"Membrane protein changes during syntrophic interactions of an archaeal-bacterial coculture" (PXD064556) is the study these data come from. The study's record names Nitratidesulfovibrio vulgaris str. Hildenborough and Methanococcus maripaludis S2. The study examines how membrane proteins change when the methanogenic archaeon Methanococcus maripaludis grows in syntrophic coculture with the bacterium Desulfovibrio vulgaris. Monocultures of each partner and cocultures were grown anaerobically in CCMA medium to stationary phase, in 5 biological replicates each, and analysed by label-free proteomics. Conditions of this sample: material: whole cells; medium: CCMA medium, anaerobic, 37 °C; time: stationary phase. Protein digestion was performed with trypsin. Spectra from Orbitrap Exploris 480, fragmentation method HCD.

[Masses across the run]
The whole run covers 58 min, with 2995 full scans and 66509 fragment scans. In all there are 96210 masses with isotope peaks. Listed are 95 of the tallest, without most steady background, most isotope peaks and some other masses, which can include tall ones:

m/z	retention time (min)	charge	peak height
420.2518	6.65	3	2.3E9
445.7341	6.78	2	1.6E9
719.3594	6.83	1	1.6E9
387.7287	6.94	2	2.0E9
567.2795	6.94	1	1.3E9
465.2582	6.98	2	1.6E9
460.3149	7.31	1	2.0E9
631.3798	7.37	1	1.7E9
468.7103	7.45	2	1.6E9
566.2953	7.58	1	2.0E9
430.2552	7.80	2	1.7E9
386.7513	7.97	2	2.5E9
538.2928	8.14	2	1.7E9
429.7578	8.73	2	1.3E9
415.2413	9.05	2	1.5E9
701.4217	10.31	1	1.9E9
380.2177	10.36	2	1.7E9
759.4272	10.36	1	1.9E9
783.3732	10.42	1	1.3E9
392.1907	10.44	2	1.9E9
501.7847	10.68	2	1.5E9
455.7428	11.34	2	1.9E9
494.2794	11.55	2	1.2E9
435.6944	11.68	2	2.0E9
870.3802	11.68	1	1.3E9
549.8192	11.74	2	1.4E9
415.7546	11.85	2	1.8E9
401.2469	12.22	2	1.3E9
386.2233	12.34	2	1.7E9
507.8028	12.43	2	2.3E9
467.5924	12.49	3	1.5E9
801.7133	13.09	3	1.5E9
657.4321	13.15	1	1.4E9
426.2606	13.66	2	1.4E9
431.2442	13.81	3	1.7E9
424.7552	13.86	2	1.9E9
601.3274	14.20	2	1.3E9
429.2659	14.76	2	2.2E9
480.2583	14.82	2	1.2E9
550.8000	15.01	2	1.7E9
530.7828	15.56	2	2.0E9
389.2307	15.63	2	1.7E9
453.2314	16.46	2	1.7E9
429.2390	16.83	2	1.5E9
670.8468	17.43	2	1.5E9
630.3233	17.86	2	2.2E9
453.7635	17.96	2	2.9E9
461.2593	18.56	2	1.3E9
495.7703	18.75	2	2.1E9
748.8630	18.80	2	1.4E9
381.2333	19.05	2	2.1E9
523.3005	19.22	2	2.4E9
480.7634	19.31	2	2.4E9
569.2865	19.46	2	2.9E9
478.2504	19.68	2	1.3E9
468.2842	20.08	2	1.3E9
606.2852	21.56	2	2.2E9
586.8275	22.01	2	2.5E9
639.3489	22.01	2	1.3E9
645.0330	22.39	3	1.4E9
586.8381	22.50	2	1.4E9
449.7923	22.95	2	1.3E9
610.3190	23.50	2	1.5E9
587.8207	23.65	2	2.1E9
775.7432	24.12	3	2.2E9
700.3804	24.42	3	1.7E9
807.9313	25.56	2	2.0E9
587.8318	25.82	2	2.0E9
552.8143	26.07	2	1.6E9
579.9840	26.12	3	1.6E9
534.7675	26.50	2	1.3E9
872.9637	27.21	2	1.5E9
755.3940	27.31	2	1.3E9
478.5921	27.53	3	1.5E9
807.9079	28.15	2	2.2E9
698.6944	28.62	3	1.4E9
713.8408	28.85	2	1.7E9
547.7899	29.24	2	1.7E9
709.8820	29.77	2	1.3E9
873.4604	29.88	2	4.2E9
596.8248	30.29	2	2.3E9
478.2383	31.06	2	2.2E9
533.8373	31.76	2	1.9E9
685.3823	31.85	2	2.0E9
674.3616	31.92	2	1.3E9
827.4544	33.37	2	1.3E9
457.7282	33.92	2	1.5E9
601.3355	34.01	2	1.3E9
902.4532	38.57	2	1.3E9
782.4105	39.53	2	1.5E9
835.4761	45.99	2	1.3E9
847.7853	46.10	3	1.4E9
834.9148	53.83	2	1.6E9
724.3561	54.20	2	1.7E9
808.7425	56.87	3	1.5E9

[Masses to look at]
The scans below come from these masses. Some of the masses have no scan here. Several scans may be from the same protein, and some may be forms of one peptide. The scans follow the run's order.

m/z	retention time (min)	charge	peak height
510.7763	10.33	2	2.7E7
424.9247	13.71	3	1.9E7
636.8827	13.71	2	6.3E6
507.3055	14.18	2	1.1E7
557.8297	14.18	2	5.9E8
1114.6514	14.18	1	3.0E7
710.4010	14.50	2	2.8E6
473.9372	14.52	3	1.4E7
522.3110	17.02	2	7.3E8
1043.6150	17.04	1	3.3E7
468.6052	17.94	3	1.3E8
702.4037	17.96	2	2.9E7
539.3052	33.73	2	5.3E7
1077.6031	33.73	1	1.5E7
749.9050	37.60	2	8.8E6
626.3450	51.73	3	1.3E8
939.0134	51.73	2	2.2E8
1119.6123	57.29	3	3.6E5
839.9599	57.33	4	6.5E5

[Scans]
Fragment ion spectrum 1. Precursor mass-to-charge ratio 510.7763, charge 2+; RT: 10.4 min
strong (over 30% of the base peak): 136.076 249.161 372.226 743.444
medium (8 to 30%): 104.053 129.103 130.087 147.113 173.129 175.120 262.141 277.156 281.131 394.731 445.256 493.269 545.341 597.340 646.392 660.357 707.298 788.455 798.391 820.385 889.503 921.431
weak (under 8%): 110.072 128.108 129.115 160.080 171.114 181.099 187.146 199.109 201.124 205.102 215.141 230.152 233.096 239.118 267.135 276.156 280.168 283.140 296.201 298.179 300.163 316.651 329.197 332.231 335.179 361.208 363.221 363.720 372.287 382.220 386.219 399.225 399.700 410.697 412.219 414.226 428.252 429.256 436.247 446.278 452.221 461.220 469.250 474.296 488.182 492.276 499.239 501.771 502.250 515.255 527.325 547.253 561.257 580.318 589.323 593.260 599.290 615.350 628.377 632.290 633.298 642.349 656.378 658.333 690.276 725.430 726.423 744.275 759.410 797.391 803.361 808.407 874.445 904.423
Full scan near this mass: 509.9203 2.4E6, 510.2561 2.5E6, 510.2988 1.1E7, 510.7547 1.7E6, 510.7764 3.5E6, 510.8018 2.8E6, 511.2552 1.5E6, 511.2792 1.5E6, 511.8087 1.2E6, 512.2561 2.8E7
First choice: MTKADLVDK
Match probability: 0.99
Other possibilities: nothing close
Protein: DNA-binding protein HU (hup-3, Q72B43, Nitratidesulfovibrio vulgaris)
Peaks accounted for: 104.053 imm M; 129.103 y1-18; 130.087 y1-17; 147.113 y1; 205.102 a2; 233.096 b2; 262.141 y2; 361.208 y3; 386.219 y7-17^2; 394.731 y7^2; 399.225 internal-ADLV; 428.252 internal-KADL; 436.247 y8-18^2; 445.256 y8^2; 474.296 y4; 501.771 precursor-18^2; 547.253 b5; 589.323 y5; 642.349 y6-18; 660.357 y6; 759.410 b7; 788.455 y7; 874.445 b8; 889.503 y8
Probable second peptide in the scan: THGQHAVPTTYGMK/3 at m/z 509.92, with 335.179 y3; 561.257 b5; 599.290 y5; 632.290 b6; 797.391 y7

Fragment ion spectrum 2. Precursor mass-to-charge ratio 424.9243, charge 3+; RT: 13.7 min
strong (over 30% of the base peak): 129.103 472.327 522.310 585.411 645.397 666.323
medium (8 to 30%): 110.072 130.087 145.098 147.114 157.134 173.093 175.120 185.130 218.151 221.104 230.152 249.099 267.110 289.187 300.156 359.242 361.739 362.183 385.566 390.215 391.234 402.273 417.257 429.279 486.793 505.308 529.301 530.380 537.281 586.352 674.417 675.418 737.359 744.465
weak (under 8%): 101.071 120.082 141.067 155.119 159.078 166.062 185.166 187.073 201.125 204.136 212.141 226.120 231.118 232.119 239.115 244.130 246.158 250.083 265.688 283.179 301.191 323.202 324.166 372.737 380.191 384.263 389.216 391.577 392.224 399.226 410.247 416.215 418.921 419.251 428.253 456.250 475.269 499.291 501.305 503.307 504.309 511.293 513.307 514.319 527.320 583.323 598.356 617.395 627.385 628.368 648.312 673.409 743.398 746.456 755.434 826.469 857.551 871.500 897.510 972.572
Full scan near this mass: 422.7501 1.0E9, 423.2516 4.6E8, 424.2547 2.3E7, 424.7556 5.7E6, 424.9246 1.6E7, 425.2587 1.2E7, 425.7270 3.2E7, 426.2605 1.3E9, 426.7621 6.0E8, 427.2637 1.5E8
First choice: TKADLVDKIAAK
Match probability: 0.99
Other possibilities: nothing close
Protein: DNA-binding protein HU (hup-3, Q72B43, Nitratidesulfovibrio vulgaris)
Peaks accounted for: 129.103 y1-18; 130.087 y1-17; 145.098 y3^2; 147.114 y1; 201.125 y2-17; 212.141 b2-18; 218.151 y2; 230.152 b2; 265.688 y5^2; 283.179 b3-18; 289.187 y3; 300.156 internal-ADL; 301.191 b3; 323.202 y6^2; 372.737 y7^2; 384.263 y4-18; 399.226 internal-ADLV; 402.273 y4; 416.215 b4; 418.921 precursor-18^3; 419.251 precursor-17^3; 428.253 internal-KADL; 429.279 y8^2; 486.793 y9^2; 501.305 a5; 511.293 b5-18; 513.307 y10-18^2; 522.310 y10^2; 529.301 b5; 586.352 y11^2; 627.385 y6-18; 628.368 b6; 645.397 y6; 743.398 b7; 744.465 y7; 857.551 y8; 871.500 b8; 972.572 y9

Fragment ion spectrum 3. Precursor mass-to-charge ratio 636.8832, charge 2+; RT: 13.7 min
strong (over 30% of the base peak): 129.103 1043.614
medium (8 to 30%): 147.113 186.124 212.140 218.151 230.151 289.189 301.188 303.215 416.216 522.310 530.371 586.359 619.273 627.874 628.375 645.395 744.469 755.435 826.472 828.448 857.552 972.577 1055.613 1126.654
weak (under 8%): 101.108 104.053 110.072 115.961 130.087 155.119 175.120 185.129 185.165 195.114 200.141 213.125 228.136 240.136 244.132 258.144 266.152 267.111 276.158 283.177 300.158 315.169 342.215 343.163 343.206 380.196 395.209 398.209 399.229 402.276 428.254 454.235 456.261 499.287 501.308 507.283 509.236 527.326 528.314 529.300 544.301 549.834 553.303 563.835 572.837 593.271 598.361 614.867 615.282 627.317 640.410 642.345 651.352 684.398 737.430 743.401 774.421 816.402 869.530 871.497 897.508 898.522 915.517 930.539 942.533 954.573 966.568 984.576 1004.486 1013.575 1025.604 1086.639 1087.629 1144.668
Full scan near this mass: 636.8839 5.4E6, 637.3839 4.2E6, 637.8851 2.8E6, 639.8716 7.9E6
The same neutral mass as scan 2, at another charge and at about the same time. The peaks in common include scan 2's y3, y4, y6, y7, y8, y9, y10^2 and y11^2.
First choice: TKADLVDKIAAK
Match probability: 0.99
Other possibilities: nothing close
Protein: DNA-binding protein HU (hup-3, Q72B43, Nitratidesulfovibrio vulgaris)
Peaks accounted for: 101.108 imm K; 129.103 y1-18; 130.087 y1-17; 147.113 y1; 185.129 internal-IA; 200.141 y2-18; 212.140 b2-18; 213.125 b2-17; 218.151 y2; 230.151 b2; 244.132 internal-DK; 283.177 b3-18; 289.189 y3; 300.158 internal-ADL; 301.188 b3; 315.169 internal-KAD; 398.209 b4-18; 399.229 internal-ADLV; 402.276 y4; 416.216 b4; 428.254 internal-KADL; 501.308 a5; 522.310 y10^2; 528.314 b10^2; 529.300 b5; 530.371 y5; 563.835 b11^2; 586.359 y11^2; 627.874 precursor-18^2; 628.375 b6; 645.395 y6; 743.401 b7; 744.469 y7; 857.552 y8; 871.497 b8; 954.573 y9-18; 966.568 b9-18; 972.577 y9; 984.576 b9; 1025.604 y10-18; 1043.614 y10; 1055.613 b10; 1126.654 b11

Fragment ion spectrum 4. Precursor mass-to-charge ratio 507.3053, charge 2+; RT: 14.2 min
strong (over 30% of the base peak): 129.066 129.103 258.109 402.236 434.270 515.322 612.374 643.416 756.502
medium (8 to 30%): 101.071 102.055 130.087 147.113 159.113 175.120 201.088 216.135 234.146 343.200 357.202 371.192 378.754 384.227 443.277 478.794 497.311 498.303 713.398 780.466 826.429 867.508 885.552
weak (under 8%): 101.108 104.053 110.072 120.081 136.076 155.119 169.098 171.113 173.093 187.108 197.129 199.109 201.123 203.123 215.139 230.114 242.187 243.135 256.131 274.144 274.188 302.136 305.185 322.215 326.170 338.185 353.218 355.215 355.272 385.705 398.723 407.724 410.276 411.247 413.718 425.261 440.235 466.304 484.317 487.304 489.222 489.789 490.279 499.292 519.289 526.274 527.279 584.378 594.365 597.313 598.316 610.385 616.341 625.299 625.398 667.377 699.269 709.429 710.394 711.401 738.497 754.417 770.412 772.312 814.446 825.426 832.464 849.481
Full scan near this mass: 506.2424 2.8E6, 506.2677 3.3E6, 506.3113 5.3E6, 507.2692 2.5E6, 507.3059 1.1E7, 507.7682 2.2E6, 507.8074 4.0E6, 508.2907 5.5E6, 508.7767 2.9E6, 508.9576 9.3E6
First choice: GAEIKIPASK
Match probability: 0.99
Other possibilities: nothing close
Protein: DNA-binding protein HU (hup-3, Q72B43, Nitratidesulfovibrio vulgaris)
Peaks accounted for: 101.071 a2; 101.108 imm K; 102.055 imm E; 129.066 b2; 129.103 y1-18; 130.087 y1-17; 147.113 y1; 169.098 internal-PA; 173.093 internal-AE-28; 201.088 internal-AE; 215.139 internal-EI-28; 216.135 y2-18; 230.114 a3; 234.146 y2; 242.187 internal-IK; 243.135 internal-EI; 256.131 internal-PAS; 258.109 b3; 305.185 y3; 322.215 y6^2; 343.200 a4; 355.215 b7^2; 355.272 internal-IKI; 371.192 b4; 378.754 y7^2; 384.227 y4-18; 402.236 y4; 410.276 internal-KIPA; 434.270 y8-18^2; 443.277 y8^2; 478.794 y9^2; 484.317 internal-EIKI; 497.311 y5-18; 498.303 precursor-18^2; 499.292 b5; 515.322 y5; 584.378 a6; 594.365 b6-18; 612.374 b6; 643.416 y6; 709.429 b7; 738.497 y7-18; 756.502 y7; 780.466 b8; 849.481 b9-18; 885.552 y8

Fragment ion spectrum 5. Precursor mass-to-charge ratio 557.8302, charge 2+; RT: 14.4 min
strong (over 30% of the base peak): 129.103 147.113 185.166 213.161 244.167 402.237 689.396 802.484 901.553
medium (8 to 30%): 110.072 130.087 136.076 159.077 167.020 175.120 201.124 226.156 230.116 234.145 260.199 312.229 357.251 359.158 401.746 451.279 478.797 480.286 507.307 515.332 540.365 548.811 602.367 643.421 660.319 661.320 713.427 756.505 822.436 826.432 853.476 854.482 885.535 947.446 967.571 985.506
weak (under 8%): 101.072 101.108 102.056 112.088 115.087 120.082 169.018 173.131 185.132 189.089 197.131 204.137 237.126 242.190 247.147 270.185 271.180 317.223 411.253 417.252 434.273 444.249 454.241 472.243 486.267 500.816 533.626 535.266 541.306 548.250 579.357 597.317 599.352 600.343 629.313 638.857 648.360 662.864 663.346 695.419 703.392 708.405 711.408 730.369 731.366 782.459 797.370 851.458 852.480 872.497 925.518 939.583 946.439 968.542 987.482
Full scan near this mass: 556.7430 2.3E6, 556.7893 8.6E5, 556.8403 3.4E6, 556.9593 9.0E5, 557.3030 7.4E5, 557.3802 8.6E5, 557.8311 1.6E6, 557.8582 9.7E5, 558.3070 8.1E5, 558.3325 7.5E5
Relative to scan 4, the neutral mass is about 101.05 Da heavier. The two peak together, so the shorter may have broken off the longer in the ion source. Recurring here: that scan's y1, y2, y4, y5, y6, y7, y8 and y9^2. Shifted by that mass: scan 4's b2 to 230.116 (b3 here), b3 to 359.158 (b4 here), b4 to 472.243 (b5 here), b5 to 600.343 (b6 here), b6 to 713.427 (b7 here).
First choice: TGAEIKIPASK
Match probability: 0.99
Other possibilities: nothing close
Protein: DNA-binding protein HU (hup-3, Q72B43, Nitratidesulfovibrio vulgaris)
Peaks accounted for: 101.108 imm K; 102.056 imm E; 129.103 y1-18; 130.087 y1-17; 147.113 y1; 159.077 b2; 230.116 b3; 234.145 y2; 359.158 b4; 402.237 y4; 434.273 y8-18^2; 444.249 a5; 454.241 b5-18; 472.243 b5; 478.797 y9^2; 507.307 y10^2; 515.332 y5; 600.343 b6; 643.421 y6; 695.419 b7-18; 713.427 b7; 756.505 y7; 885.535 y8; 968.542 b10
Probable second peptide in the scan: LVVLSGKGGVGK/2 at m/z 557.36, with 204.137 y2; 213.161 b2; 312.229 b3; 417.252 y5; 602.367 y7; 689.396 y8; 802.484 y9; 901.553 y10

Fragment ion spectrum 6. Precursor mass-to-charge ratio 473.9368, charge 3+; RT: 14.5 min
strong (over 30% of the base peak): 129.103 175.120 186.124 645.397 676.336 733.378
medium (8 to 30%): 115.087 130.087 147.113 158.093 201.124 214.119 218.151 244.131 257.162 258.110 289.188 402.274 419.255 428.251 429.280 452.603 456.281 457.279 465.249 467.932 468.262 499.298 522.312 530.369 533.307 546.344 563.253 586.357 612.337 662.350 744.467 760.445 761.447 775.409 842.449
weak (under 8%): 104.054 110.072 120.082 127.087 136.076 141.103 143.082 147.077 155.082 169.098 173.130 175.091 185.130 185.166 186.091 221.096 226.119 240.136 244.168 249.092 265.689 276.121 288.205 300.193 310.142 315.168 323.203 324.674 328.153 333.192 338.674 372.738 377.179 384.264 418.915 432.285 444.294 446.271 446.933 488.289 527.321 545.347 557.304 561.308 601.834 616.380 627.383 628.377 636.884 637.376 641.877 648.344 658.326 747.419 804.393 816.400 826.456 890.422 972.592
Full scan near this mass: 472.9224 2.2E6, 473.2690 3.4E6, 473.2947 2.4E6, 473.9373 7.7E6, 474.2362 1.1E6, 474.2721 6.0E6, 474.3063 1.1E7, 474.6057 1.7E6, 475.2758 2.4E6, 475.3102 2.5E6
Relative to scan 3, the neutral mass is about 147.04 Da heavier. The peaks in common include scan 3's y3, y4, y5, y6, y7, y9, y10^2 and y11^2. Shifted by that mass, divided by the ion's charge: that scan's b4 to 563.253 (b5 here), b5 to 676.336 (b6 here), b6 to 775.409 (b7 here), b7 to 890.422 (b8 here), b10^2 to 601.834 (b11^2 here).
First choice: M(+15.99)TKADLVDKIAAK
Match probability: 0.99
Other possibilities: nothing close
Protein: DNA-binding protein HU (hup-3, Q72B43, Nitratidesulfovibrio vulgaris)
Peaks accounted for: 104.054 imm M; 129.103 y1-18; 130.087 y1-17; 147.113 y1; 201.124 y2-17; 218.151 y2; 221.096 a2; 249.092 b2; 265.689 y5^2; 289.188 y3; 315.168 internal-KAD; 323.203 y6^2; 338.674 b6^2; 372.738 y7^2; 384.264 y4-18; 402.274 y4; 428.251 internal-KADL; 429.280 y8^2; 452.603 precursor-64^3; 467.932 precursor-18^3; 468.262 precursor-17^3; 522.312 y10^2; 530.369 y5; 557.304 b10-18^2; 563.253 b5; 586.357 y11^2; 601.834 b11^2; 612.337 b6-64; 627.383 y6-18; 628.377 y6-17; 636.884 y12^2; 645.397 y6; 648.344 a6; 658.326 b6-18; 676.336 b6; 744.467 y7; 775.409 b7; 890.422 b8; 972.592 y9

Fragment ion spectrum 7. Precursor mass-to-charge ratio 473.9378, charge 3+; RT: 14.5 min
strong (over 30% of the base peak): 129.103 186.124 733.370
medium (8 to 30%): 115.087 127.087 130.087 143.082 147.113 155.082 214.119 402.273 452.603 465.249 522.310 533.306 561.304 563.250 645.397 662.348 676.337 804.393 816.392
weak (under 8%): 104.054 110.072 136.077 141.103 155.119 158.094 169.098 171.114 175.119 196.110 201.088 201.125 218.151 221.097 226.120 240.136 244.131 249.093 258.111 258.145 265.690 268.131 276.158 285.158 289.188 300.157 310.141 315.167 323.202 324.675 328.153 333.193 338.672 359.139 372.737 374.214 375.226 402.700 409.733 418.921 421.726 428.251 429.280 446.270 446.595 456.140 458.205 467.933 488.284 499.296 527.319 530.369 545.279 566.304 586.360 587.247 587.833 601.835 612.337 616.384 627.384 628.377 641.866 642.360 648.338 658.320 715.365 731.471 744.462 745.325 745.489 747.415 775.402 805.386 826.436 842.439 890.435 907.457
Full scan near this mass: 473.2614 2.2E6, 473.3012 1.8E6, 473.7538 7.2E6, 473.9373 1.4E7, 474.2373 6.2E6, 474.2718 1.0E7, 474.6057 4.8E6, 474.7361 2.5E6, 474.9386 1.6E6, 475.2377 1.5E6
The same precursor as scan 6 and at about the same time. Shared peaks include that scan's y5^2, y6, y6^2, y7, y7^2, y8^2, y10^2 and y11^2.
First choice: M(+15.99)TKADLVDKIAAK
Match probability: 0.99
Other possibilities: nothing close
Protein: DNA-binding protein HU (hup-3, Q72B43, Nitratidesulfovibrio vulgaris)
Peaks accounted for: 104.054 imm M; 129.103 y1-18; 130.087 y1-17; 147.113 y1; 201.125 y2-17; 218.151 y2; 221.097 a2; 249.093 b2; 265.690 y5^2; 289.188 y3; 300.157 internal-ADL; 315.167 internal-KAD; 323.202 y6^2; 338.672 b6^2; 372.737 y7^2; 402.273 y4; 428.251 internal-KADL; 429.280 y8^2; 452.603 precursor-64^3; 467.933 precursor-18^3; 522.310 y10^2; 530.369 y5; 563.250 b5; 566.304 b10^2; 586.360 y11^2; 601.835 b11^2; 612.337 b6-64; 627.384 y6-18; 628.377 y6-17; 645.397 y6; 648.338 a6; 658.320 b6-18; 676.337 b6; 744.462 y7; 747.415 a7; 775.402 b7; 826.436 b8-64; 890.435 b8

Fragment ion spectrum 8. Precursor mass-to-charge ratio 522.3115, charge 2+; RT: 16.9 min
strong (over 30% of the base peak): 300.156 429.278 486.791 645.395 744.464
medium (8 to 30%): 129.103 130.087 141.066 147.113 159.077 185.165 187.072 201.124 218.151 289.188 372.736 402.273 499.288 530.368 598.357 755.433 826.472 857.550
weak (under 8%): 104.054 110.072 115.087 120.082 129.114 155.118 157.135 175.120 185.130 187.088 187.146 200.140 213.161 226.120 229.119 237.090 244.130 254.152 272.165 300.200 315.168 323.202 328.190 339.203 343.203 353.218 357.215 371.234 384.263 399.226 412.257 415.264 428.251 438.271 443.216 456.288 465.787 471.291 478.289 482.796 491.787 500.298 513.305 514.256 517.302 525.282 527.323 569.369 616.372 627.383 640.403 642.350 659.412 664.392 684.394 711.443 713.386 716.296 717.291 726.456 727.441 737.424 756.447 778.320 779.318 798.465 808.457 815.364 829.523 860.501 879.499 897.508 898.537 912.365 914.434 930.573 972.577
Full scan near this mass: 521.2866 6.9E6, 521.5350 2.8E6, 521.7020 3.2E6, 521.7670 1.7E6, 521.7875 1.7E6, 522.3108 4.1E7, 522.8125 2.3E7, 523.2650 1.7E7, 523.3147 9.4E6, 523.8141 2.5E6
Compared with scan 2, the neutral mass is about 229.14 Da lighter. Recurring here: that scan's y6, y6^2, y7, y7^2, y8, y8^2, y9 and y9^2. Moved by the same mass: scan 2's b4 to 187.072 (b2 here), b5 to 300.156 (b3 here), b6 to 399.226 (b4 here), b7 to 514.256 (b5 here), b8 to 642.350 (b6 here).
First choice: ADLVDKIAAK
Match probability: 0.99
Other possibilities: nothing close
Protein: DNA-binding protein HU (hup-3, Q72B43, Nitratidesulfovibrio vulgaris)
Peaks accounted for: 129.103 y1-18; 130.087 y1-17; 147.113 y1; 157.135 internal-IA-28; 159.077 a2; 185.130 internal-IA; 185.165 internal-LV-28; 187.072 b2; 200.140 y2-18; 201.124 y2-17; 213.161 internal-LV; 218.151 y2; 229.119 internal-DL; 244.130 internal-DK; 272.165 a3; 289.188 y3; 300.156 b3; 323.202 y6^2; 328.190 internal-DLV; 357.215 internal-DKI; 371.234 a4; 372.736 y7^2; 384.263 y4-18; 399.226 b4; 402.273 y4; 428.251 internal-DKIA; 429.278 y8^2; 443.216 internal-DLVD; 486.791 y9^2; 513.305 precursor-18^2; 514.256 b5; 530.368 y5; 627.383 y6-18; 642.350 b6; 645.395 y6; 726.456 y7-18; 727.441 y7-17; 737.424 b7-18; 744.464 y7; 755.433 b7; 808.457 b8-18; 826.472 b8; 857.550 y8; 879.499 b9-18; 897.508 b9; 972.577 y9

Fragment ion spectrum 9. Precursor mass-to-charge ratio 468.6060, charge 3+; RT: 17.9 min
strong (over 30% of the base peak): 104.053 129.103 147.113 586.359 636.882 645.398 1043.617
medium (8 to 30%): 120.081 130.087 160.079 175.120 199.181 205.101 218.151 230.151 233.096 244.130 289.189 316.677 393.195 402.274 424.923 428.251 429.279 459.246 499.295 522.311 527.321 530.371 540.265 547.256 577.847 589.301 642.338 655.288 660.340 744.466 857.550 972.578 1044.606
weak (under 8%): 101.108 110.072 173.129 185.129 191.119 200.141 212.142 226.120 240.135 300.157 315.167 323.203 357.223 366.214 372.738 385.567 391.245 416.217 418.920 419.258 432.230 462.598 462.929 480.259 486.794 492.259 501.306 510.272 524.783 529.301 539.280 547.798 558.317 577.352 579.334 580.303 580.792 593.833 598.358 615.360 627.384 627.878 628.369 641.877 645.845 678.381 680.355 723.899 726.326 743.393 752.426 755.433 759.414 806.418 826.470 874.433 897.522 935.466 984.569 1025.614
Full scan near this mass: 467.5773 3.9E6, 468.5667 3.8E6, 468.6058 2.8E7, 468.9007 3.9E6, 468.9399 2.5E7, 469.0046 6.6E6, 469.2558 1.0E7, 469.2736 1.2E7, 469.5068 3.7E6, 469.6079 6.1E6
Against scan 6, this peptide measures about 15.99 Da lighter. Shared peaks include scan 6's y6^2, y7, y7^2, y8^2, y9, y10^2, y11^2 and y12^2. Shifted by that mass: scan 6's b2 to 233.096, b5 to 547.256, b6 to 660.340, b7 to 759.414, b8 to 874.433.
First choice: MTKADLVDKIAAK
Match probability: 0.99
Other possibilities: nothing close
Protein: DNA-binding protein HU (hup-3, Q72B43, Nitratidesulfovibrio vulgaris)
Peaks accounted for: 101.108 imm K; 104.053 imm M; 129.103 y1-18; 130.087 y1-17; 147.113 y1; 185.129 internal-IA; 200.141 y2-18; 205.101 a2; 212.142 internal-TK-18; 218.151 y2; 230.151 internal-TK; 233.096 b2; 244.130 internal-DK; 289.189 y3; 300.157 internal-ADL; 315.167 internal-KAD; 323.203 y6^2; 372.738 y7^2; 391.245 y11^3; 402.274 y4; 416.217 internal-TKAD; 424.923 y12^3; 428.251 internal-KADL; 429.279 y8^2; 432.230 b4; 462.598 precursor-18^3; 462.929 precursor-17^3; 486.794 y9^2; 522.311 y10^2; 530.371 y5; 547.256 b5; 558.317 b10^2; 577.352 y11-18^2; 577.847 y11-17^2; 586.359 y11^2; 593.833 b11^2; 627.384 y6-18; 627.878 y12-18^2; 628.369 y6-17; 636.882 y12^2; 642.338 b6-18; 645.398 y6; 660.340 b6; 744.466 y7; 759.414 b7; 857.550 y8; 874.433 b8; 972.578 y9; 1025.614 y10-18; 1043.617 y10
Probable second peptide in the scan: LTHSAPAADFSMR/3 at m/z 468.57, with 175.120 y1; 393.195 y3; 510.272 b5; 540.265 y4; 655.288 y5; 726.326 y6

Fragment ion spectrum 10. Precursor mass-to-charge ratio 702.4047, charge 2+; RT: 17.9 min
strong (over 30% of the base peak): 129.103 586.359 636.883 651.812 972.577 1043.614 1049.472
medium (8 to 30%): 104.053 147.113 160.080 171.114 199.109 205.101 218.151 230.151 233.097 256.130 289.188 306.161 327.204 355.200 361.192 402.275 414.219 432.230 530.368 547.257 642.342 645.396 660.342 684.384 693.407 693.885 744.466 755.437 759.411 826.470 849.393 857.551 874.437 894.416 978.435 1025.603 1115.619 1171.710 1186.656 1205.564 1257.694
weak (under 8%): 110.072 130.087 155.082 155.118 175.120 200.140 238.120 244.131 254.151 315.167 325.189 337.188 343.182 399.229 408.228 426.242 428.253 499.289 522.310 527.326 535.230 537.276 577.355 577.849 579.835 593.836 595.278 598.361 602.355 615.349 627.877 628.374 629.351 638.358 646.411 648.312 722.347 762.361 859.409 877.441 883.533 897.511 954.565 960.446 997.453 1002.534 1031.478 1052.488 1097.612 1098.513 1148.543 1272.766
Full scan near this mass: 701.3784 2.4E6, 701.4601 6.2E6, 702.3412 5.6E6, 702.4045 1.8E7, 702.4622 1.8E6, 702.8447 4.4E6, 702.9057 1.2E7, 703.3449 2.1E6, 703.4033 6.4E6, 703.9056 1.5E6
Same neutral mass as scan 9, in a different charge state and at about the same time. Recurring here: that scan's y6, y7, y8, y9, y10, y10^2, y11^2 and y12^2.
First choice: MTKADLVDKIAAK
Match probability: 0.99
Other possibilities: nothing close
Protein: DNA-binding protein HU (hup-3, Q72B43, Nitratidesulfovibrio vulgaris)
Peaks accounted for: 104.053 imm M; 129.103 y1-18; 130.087 y1-17; 147.113 y1; 200.140 y2-18; 205.101 a2; 218.151 y2; 230.151 internal-TK; 233.097 b2; 244.131 internal-DK; 289.188 y3; 315.167 internal-KAD; 343.182 b3-18; 361.192 b3; 399.229 internal-ADLV; 402.275 y4; 414.219 b4-18; 428.253 internal-KADL; 432.230 b4; 522.310 y10^2; 530.368 y5; 547.257 b5; 577.355 y11-18^2; 577.849 y11-17^2; 586.359 y11^2; 593.836 b11^2; 627.877 y12-18^2; 628.374 y6-17; 629.351 b12^2; 636.883 y12^2; 645.396 y6; 660.342 b6; 693.885 precursor-17^2; 744.466 y7; 759.411 b7; 857.551 y8; 874.437 b8; 954.565 y9-18; 972.577 y9; 1002.534 b9; 1025.603 y10-18; 1043.614 y10; 1097.612 b10-18; 1115.619 b10; 1171.710 y11; 1186.656 b11; 1257.694 b12; 1272.766 y12
Probable second peptide in the scan: TPGVAESNINDMR/2 at m/z 702.34, with 175.120 y1; 199.109 b2; 256.130 b3; 306.161 y2; 355.200 b4; 535.230 y4; 648.312 y5; 762.361 y6; 849.393 y7; 978.435 y8; 1049.472 y9; 1098.513 b11; 1148.543 y10; 1205.564 y11

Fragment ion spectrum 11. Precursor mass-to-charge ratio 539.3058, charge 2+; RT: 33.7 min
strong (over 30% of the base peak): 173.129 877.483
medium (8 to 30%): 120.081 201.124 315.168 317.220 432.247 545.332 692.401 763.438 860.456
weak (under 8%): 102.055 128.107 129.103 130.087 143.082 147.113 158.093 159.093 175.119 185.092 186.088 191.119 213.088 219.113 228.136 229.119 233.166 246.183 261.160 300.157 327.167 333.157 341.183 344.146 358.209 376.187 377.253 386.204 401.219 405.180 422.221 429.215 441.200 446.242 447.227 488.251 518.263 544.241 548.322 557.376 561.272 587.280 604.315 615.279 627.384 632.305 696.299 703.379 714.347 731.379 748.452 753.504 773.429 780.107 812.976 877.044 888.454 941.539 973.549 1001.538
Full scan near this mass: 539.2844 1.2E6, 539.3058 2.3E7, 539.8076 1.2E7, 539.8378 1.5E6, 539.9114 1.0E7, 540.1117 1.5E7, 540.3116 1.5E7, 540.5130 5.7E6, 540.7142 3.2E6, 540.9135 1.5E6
First choice: SLNAFLDAVK
Match probability: 0.99
Other possibilities: nothing close
Protein: DNA-binding protein HU (hup-3, Q72B43, Nitratidesulfovibrio vulgaris)
Peaks accounted for: 120.081 imm F; 129.103 y1-18; 130.087 y1-17; 147.113 y1; 158.093 internal-NA-28; 173.129 a2; 186.088 internal-NA; 191.119 internal-AF-28; 201.124 b2; 219.113 internal-AF; 228.136 internal-LN; 229.119 internal-LD; 233.166 internal-FL-28; 246.183 y2; 261.160 internal-FL; 300.157 internal-LDA; 315.168 b3; 317.220 y3; 333.157 internal-NAF; 358.209 a4; 376.187 internal-FLD; 386.204 b4; 432.247 y4; 446.242 internal-LNAF; 447.227 internal-AFLD; 545.332 y5; 692.401 y6; 763.438 y7; 860.456 y8-17; 877.483 y8; 973.549 y9-17

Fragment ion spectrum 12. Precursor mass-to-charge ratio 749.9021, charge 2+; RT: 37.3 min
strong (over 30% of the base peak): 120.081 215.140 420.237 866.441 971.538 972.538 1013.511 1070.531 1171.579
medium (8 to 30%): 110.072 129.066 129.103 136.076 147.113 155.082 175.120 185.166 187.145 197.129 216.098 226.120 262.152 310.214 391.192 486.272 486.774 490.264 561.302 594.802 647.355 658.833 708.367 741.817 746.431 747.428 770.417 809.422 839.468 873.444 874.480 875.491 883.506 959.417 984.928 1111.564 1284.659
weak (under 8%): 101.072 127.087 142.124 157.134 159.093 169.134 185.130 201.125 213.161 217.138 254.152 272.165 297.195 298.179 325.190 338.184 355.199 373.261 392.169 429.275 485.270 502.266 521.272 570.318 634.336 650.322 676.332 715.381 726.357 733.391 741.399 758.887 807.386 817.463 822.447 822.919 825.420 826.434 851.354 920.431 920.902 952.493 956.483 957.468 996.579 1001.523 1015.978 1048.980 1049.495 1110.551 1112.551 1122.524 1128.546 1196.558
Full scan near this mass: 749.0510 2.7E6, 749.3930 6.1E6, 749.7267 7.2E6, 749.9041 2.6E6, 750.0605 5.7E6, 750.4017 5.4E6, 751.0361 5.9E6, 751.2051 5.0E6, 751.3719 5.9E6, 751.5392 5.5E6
First choice: LTLTGFGTFAVESR
Match probability: 0.99
Other possibilities: nothing close
Protein: DNA-binding protein HU (hup-3, Q72B43, Nitratidesulfovibrio vulgaris)
Peaks accounted for: 120.081 imm F; 175.120 y1; 187.145 a2; 197.129 b2-18; 215.140 b2; 262.152 y2; 310.214 b3-18; 391.192 y3; 429.275 b4; 490.264 y4; 561.302 y5; 708.367 y6; 809.422 y7; 866.441 y8; 1013.511 y9; 1070.531 y10; 1171.579 y11; 1284.659 y12
Probable second peptide in the scan: VIGTNLADGDATFPGAVGSWAVK/3 at m/z 749.39, with 147.113 y1; 213.161 b2; 485.270 b5; 647.355 y6; 817.463 y8; 874.480 y9; 971.538 y10

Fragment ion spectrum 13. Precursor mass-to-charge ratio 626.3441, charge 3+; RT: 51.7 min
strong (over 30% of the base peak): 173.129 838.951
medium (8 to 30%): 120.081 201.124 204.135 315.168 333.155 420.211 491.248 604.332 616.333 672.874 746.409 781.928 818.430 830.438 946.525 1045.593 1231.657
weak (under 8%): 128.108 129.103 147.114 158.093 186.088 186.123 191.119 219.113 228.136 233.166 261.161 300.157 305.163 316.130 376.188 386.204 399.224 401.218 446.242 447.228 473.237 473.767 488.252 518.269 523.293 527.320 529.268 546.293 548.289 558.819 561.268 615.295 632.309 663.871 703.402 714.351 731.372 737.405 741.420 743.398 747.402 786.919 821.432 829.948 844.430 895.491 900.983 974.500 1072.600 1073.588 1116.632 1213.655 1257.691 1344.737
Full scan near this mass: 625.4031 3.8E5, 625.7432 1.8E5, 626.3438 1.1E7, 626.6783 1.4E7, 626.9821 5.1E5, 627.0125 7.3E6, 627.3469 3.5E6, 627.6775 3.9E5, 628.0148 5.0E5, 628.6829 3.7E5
Relative to scan 11, the neutral mass is about 799.41 Da heavier. The peaks in common include scan 11's b2, b3, b4 and y1. Moved by the same mass: that scan's y2 to 1045.593 (y10 here), y3 to 1116.632 (y11 here), y4 to 1231.657 (y12 here), y5 to 1344.737 (y13 here).
First choice: SLNAFLDAVKDVLASEGK
Match probability: 0.99
Other possibilities: nothing close
Protein: DNA-binding protein HU (hup-3, Q72B43, Nitratidesulfovibrio vulgaris)
Peaks accounted for: 120.081 imm F; 129.103 y1-18; 147.114 y1; 158.093 internal-NA-28; 173.129 a2; 186.088 internal-NA; 186.123 y2-18; 191.119 internal-AF-28; 201.124 b2; 204.135 y2; 219.113 internal-AF; 228.136 internal-LN; 233.166 internal-FL-28; 261.161 internal-FL; 300.157 internal-LDA; 315.168 b3; 333.155 internal-NAF; 376.188 internal-FLD; 386.204 b4; 399.224 internal-LDAV; 420.211 y4; 446.242 internal-LNAF; 447.228 internal-AFLD; 473.237 y5-18; 473.767 y9^2; 491.248 y5; 558.819 y11^2; 604.332 y6; 616.333 y12^2; 663.871 y13-18^2; 672.874 y13^2; 703.402 y7; 737.405 y14-18^2; 746.409 y14^2; 781.928 y15^2; 818.430 y8; 829.948 y16-18^2; 830.438 y16-17^2; 838.951 y16^2; 895.491 y17^2; 946.525 y9; 1045.593 y10; 1116.632 y11; 1213.655 y12-18; 1231.657 y12; 1344.737 y13

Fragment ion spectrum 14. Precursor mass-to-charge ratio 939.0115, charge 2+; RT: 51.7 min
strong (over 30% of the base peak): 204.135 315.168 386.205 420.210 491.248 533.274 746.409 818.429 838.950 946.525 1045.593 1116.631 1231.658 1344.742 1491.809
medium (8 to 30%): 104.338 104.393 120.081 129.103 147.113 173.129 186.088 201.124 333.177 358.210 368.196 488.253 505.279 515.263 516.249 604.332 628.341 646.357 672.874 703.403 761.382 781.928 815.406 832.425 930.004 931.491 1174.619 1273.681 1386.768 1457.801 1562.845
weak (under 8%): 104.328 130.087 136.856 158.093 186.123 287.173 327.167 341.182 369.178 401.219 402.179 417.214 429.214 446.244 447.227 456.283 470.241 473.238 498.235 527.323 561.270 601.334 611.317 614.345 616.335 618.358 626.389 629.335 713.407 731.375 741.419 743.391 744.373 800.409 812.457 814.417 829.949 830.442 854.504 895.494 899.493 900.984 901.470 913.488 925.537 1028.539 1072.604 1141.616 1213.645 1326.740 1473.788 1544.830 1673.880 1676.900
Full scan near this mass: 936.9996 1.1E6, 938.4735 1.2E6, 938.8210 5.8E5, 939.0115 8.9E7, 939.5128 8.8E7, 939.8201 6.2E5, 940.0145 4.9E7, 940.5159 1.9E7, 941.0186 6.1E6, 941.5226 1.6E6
Same neutral mass as scan 13, in a different charge state and at about the same time. Recurring here: scan 13's y12, y12^2, y13, y13^2, y14^2, y15^2, y16^2 and y17^2.
First choice: SLNAFLDAVKDVLASEGK
Match probability: 0.99
Other possibilities: nothing close
Protein: DNA-binding protein HU (hup-3, Q72B43, Nitratidesulfovibrio vulgaris)
Peaks accounted for: 120.081 imm F; 129.103 y1-18; 130.087 y1-17; 147.113 y1; 158.093 internal-NA-28; 173.129 a2; 186.088 internal-NA; 186.123 y2-18; 201.124 b2; 204.135 y2; 287.173 a3; 315.168 b3; 333.177 y3; 358.210 a4; 368.196 b4-18; 369.178 b4-17; 386.205 b4; 420.210 y4; 446.244 internal-LNAF; 447.227 internal-AFLD; 456.283 internal-KDVL; 473.238 y5-18; 491.248 y5; 505.279 a5; 515.263 b5-18; 516.249 b5-17; 533.274 b5; 604.332 y6; 616.335 y12^2; 629.335 b6-17; 646.357 b6; 672.874 y13^2; 703.403 y7; 746.409 y14^2; 761.382 b7; 781.928 y15^2; 814.417 b8-18; 818.429 y8; 829.949 y16-18^2; 830.442 y16-17^2; 832.425 b8; 838.950 y16^2; 895.494 y17^2; 913.488 b9-18; 930.004 precursor-18^2; 931.491 b9; 946.525 y9; 1045.593 y10; 1116.631 y11; 1174.619 b11; 1213.645 y12-18; 1231.658 y12; 1273.681 b12; 1326.740 y13-18; 1344.742 y13; 1386.768 b13; 1457.801 b14; 1473.788 y14-18; 1491.809 y14; 1544.830 b15; 1562.845 y15; 1673.880 b16; 1676.900 y16

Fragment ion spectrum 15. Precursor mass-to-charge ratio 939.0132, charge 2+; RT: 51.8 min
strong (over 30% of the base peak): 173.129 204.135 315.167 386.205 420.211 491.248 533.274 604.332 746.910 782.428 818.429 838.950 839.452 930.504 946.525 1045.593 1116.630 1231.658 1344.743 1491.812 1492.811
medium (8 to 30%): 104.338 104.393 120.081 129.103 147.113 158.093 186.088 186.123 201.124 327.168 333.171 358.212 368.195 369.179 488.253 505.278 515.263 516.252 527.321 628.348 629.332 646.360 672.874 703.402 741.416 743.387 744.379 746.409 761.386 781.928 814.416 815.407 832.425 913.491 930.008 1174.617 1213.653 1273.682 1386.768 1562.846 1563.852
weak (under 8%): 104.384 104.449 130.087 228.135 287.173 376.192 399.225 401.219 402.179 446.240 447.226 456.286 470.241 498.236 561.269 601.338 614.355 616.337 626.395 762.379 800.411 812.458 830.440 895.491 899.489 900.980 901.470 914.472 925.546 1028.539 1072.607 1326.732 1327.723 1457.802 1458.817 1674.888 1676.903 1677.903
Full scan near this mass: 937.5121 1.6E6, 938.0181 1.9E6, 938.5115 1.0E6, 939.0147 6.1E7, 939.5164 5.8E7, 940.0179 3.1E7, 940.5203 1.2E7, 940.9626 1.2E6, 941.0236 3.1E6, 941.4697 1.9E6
Same neutral mass as scan 13, in a different charge state and at about the same time. The peaks in common include scan 13's y12, y12^2, y13, y13^2, y14^2, y15^2, y16^2 and y17^2.
First choice: SLNAFLDAVKDVLASEGK
Match probability: 0.99
Other possibilities: nothing close
Protein: DNA-binding protein HU (hup-3, Q72B43, Nitratidesulfovibrio vulgaris)
Peaks accounted for: 120.081 imm F; 129.103 y1-18; 130.087 y1-17; 147.113 y1; 158.093 internal-NA-28; 173.129 a2; 186.088 internal-NA; 186.123 y2-18; 201.124 b2; 204.135 y2; 228.135 internal-LN; 287.173 a3; 315.167 b3; 358.212 a4; 368.195 b4-18; 369.179 b4-17; 386.205 b4; 399.225 internal-LDAV; 420.211 y4; 446.240 internal-LNAF; 447.226 internal-AFLD; 456.286 internal-KDVL; 491.248 y5; 505.278 a5; 515.263 b5-18; 516.252 b5-17; 533.274 b5; 604.332 y6; 616.337 y12^2; 628.348 b6-18; 629.332 b6-17; 646.360 b6; 672.874 y13^2; 703.402 y7; 746.409 y14^2; 746.910 y14^2 iso1; 761.386 b7; 781.928 y15^2; 782.428 y15^2 iso1; 800.411 y8-18; 814.416 b8-18; 818.429 y8; 830.440 y16-17^2; 832.425 b8; 838.950 y16^2; 839.452 y16^2 iso1; 895.491 y17^2; 914.472 b9-17; 930.008 precursor-18^2; 930.504 precursor-17^2; 946.525 y9; 1045.593 y10; 1116.630 y11; 1174.617 b11; 1213.653 y12-18; 1231.658 y12; 1273.682 b12; 1326.732 y13-18; 1327.723 y13-17; 1344.743 y13; 1386.768 b13; 1457.802 b14; 1458.817 b14 iso1; 1491.812 y14; 1492.811 y14 iso1; 1562.846 y15; 1563.852 y15 iso1; 1676.903 y16; 1677.903 y16 iso1

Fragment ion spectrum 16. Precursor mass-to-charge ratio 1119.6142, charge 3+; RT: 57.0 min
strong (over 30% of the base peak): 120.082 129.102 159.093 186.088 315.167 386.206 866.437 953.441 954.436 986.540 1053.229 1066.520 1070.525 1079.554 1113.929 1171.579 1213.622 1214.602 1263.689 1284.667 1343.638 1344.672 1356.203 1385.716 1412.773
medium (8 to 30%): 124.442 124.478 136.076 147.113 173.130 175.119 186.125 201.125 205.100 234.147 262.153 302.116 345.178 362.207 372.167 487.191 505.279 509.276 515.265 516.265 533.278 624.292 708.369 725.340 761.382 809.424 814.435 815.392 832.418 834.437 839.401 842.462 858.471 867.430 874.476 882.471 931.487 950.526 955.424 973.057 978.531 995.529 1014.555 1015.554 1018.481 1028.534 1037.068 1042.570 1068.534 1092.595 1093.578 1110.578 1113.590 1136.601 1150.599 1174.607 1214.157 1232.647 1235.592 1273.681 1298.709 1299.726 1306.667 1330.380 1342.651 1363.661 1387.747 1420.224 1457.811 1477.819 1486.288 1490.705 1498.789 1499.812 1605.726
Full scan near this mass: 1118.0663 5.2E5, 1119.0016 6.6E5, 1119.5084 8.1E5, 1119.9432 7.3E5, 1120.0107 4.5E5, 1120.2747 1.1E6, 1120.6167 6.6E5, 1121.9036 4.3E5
Relative to scan 15, the neutral mass is about 1479.81 Da heavier. The peaks in common include that scan's b3, b4, b5, b7, b8, b11, b12 and b14. Shifted by that mass, divided by the ion's charge: that scan's y13^2 to 1412.773 (y27^2 here), y14^2 to 1486.288 (y28^2 here).
First choice: SLNAFLDAVKDVLASEGKLTLTGFGTFAVESR
Match probability: 0.90
Other possibilities: nothing close
Protein: DNA-binding protein HU (hup-3, Q72B43, Nitratidesulfovibrio vulgaris)
Peaks accounted for: 120.082 imm F; 173.130 a2; 175.119 y1; 186.125 internal-GK; 201.125 b2; 262.153 y2; 315.167 b3; 386.206 b4; 505.279 a5; 515.265 b5-18; 533.278 b5; 708.369 y6; 761.382 b7; 809.424 y7; 815.392 b8-17; 832.418 b8; 842.462 y16^2; 866.437 y8; 931.487 b9; 986.540 b19^2; 1028.534 b20-17^2; 1037.068 b20^2; 1042.570 y20^2; 1070.525 y10; 1113.590 precursor-18^3; 1113.929 precursor-17^3; 1171.579 y11; 1174.607 b11; 1273.681 b12; 1284.667 y12; 1298.709 y25^2; 1356.203 y26^2; 1385.716 y13; 1412.773 y27^2; 1457.811 b14; 1486.288 y28^2; 1498.789 y14
Probable second peptide in the scan: GQWDFNFEFLNNTDFQSK/2 at m/z 1119.00, with 147.113 y1; 186.088 b2; 234.147 y2; 362.207 y3; 372.167 b3; 509.276 y4; 953.441 y8; 1066.520 y9

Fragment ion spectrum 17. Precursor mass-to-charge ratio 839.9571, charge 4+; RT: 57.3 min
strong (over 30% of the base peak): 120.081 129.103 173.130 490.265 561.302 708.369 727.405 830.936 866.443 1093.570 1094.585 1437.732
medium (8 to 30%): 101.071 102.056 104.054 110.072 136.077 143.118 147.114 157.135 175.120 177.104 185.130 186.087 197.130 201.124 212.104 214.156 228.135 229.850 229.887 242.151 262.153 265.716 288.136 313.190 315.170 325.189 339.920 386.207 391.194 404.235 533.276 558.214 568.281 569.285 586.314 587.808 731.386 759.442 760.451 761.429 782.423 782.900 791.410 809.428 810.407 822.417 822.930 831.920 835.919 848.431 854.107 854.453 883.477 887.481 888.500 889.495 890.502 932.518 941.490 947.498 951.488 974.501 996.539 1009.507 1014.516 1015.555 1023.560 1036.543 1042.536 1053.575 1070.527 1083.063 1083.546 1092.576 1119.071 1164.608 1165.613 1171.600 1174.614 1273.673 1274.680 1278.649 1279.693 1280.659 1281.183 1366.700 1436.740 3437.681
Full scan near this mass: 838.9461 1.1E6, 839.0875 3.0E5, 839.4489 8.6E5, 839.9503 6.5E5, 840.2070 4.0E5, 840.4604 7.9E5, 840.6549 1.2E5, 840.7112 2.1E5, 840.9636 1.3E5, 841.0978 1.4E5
Same neutral mass as scan 16, in a different charge state and at about the same time. The peaks in common include scan 16's b11, b12, y1, y2, y6, y7, y8 and y10.
First choice: SLNAFLDAVKDVLASEGKLTLTGFGTFAVESR
Match probability: 0.90
Other possibilities: nothing close
Protein: DNA-binding protein HU (hup-3, Q72B43, Nitratidesulfovibrio vulgaris)
Peaks accounted for: 102.056 imm E; 120.081 imm F; 173.130 a2; 175.120 y1; 201.124 b2; 262.153 y2; 315.170 b3; 386.207 b4; 391.194 y3; 490.265 y4; 533.276 b5; 561.302 y5; 587.808 b11^2; 708.369 y6; 791.410 y7-18; 809.428 y7; 848.431 y8-18; 866.443 y8; 941.490 y18-18^2; 1042.536 y20^2; 1070.527 y10; 1083.063 y21-18^2; 1174.614 b11; 1273.673 b12; 1274.680 b25^2

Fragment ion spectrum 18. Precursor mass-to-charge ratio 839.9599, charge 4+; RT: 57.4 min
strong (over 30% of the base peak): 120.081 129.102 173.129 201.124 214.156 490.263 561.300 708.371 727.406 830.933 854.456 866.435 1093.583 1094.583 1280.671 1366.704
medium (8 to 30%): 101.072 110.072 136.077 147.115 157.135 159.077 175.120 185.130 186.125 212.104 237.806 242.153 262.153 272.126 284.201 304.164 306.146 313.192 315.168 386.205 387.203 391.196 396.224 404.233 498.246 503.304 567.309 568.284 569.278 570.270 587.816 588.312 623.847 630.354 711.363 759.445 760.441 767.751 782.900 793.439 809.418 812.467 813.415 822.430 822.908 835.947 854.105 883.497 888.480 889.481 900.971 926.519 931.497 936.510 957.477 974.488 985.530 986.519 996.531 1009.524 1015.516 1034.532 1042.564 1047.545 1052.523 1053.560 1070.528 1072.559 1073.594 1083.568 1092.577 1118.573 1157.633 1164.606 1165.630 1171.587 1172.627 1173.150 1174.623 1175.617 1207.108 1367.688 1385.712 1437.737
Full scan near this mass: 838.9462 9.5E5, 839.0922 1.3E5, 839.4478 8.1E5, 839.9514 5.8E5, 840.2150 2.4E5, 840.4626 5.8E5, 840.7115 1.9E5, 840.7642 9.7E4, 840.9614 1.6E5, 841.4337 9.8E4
Same neutral mass as scan 16, at another charge and at about the same time. Recurring here: scan 16's y2, y6, y7, y8, y10, y11, y13 and y20^2.
First choice: SLNAFLDAVKDVLASEGKLTLTGFGTFAVESR
Match probability: 0.90
Other possibilities: nothing close
Protein: DNA-binding protein HU (hup-3, Q72B43, Nitratidesulfovibrio vulgaris)
Peaks accounted for: 120.081 imm F; 173.129 a2; 175.120 y1; 201.124 b2; 262.153 y2; 284.201 internal-VLA; 306.146 internal-TGF; 315.168 b3; 386.205 b4; 391.196 y3; 490.263 y4; 498.246 y9-18^2; 561.300 y5; 587.816 b11^2; 708.371 y6; 809.418 y7; 866.435 y8; 931.497 b9; 1042.564 y20^2; 1052.523 y10-18; 1070.528 y10; 1083.568 y21-17^2; 1171.587 y11; 1172.627 b23^2; 1174.623 b11; 1175.617 b11 iso1; 1367.688 y13-18; 1385.712 y13

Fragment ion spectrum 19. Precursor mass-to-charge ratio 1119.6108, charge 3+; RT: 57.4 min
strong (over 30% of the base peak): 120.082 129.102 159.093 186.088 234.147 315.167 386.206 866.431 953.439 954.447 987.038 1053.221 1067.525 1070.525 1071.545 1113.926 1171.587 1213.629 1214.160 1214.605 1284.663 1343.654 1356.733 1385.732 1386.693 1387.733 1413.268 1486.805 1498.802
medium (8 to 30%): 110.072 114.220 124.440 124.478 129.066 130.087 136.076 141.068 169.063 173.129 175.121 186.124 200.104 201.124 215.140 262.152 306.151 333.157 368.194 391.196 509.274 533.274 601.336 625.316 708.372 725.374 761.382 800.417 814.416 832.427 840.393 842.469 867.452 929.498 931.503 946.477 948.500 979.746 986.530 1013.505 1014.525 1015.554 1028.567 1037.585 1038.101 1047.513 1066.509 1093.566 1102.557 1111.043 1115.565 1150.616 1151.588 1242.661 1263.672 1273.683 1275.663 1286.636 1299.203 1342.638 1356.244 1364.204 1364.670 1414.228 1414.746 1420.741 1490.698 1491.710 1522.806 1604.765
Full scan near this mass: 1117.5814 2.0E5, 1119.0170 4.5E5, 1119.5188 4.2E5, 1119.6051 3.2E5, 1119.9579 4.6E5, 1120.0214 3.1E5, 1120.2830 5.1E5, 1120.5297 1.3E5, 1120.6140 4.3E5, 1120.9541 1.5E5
Same neutral mass as scan 18, at another charge and at about the same time. The peaks in common include scan 18's y1, y2, y3, y6, y8, y10, y11 and y13.
First choice: SLNAFLDAVKDVLASEGKLTLTGFGTFAVESR
Match probability: 0.90
Other possibilities: nothing close
Protein: DNA-binding protein HU (hup-3, Q72B43, Nitratidesulfovibrio vulgaris)
Peaks accounted for: 120.082 imm F; 173.129 a2; 175.121 y1; 201.124 b2; 262.152 y2; 315.167 b3; 333.157 internal-NAF; 368.194 b4-18; 386.206 b4; 391.196 y3; 533.274 b5; 708.372 y6; 761.382 b7; 814.416 b8-18; 832.427 b8; 842.469 y16^2; 866.431 y8; 931.503 b9; 986.530 b19^2; 1013.505 y9; 1028.567 b20-17^2; 1070.525 y10; 1113.926 precursor-17^3; 1171.587 y11; 1213.629 y23^2; 1273.683 b12; 1284.663 y12; 1385.732 y13; 1498.802 y14

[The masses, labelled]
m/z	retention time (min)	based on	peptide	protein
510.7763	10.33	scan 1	MTKADLVDK	hup-3
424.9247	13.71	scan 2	TKADLVDKIAAK	hup-3
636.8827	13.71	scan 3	TKADLVDKIAAK	hup-3
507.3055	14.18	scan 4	GAEIKIPASK	hup-3
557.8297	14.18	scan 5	TGAEIKIPASK	hup-3
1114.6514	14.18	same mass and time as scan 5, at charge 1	TGAEIKIPASK	hup-3
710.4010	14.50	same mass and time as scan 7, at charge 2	M(+15.99)TKADLVDKIAAK	hup-3
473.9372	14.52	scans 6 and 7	M(+15.99)TKADLVDKIAAK	hup-3
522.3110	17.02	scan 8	ADLVDKIAAK	hup-3
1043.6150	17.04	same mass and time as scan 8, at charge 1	ADLVDKIAAK	hup-3
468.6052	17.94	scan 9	MTKADLVDKIAAK	hup-3
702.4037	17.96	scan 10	MTKADLVDKIAAK	hup-3
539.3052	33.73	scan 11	SLNAFLDAVK	hup-3
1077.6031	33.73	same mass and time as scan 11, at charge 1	SLNAFLDAVK	hup-3
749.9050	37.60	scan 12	LTLTGFGTFAVESR	hup-3
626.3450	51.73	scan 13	SLNAFLDAVKDVLASEGK	hup-3
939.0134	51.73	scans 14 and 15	SLNAFLDAVKDVLASEGK	hup-3
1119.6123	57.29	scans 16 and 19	SLNAFLDAVKDVLASEGKLTLTGFGTFAVESR	hup-3
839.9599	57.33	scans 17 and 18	SLNAFLDAVKDVLASEGKLTLTGFGTFAVESR	hup-3

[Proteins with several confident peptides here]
- Scans 1, 2, 3, 4, 5, 6, 7, 8, 9, 10, 11, 12, 13, 14, 15, 16, 17, 18 and 19: 10 peptides of DNA-binding protein HU (hup-3, Q72B43, Nitratidesulfovibrio vulgaris). These scans cover residues 1-13, 24-55 and 65-75 of its 90 residues.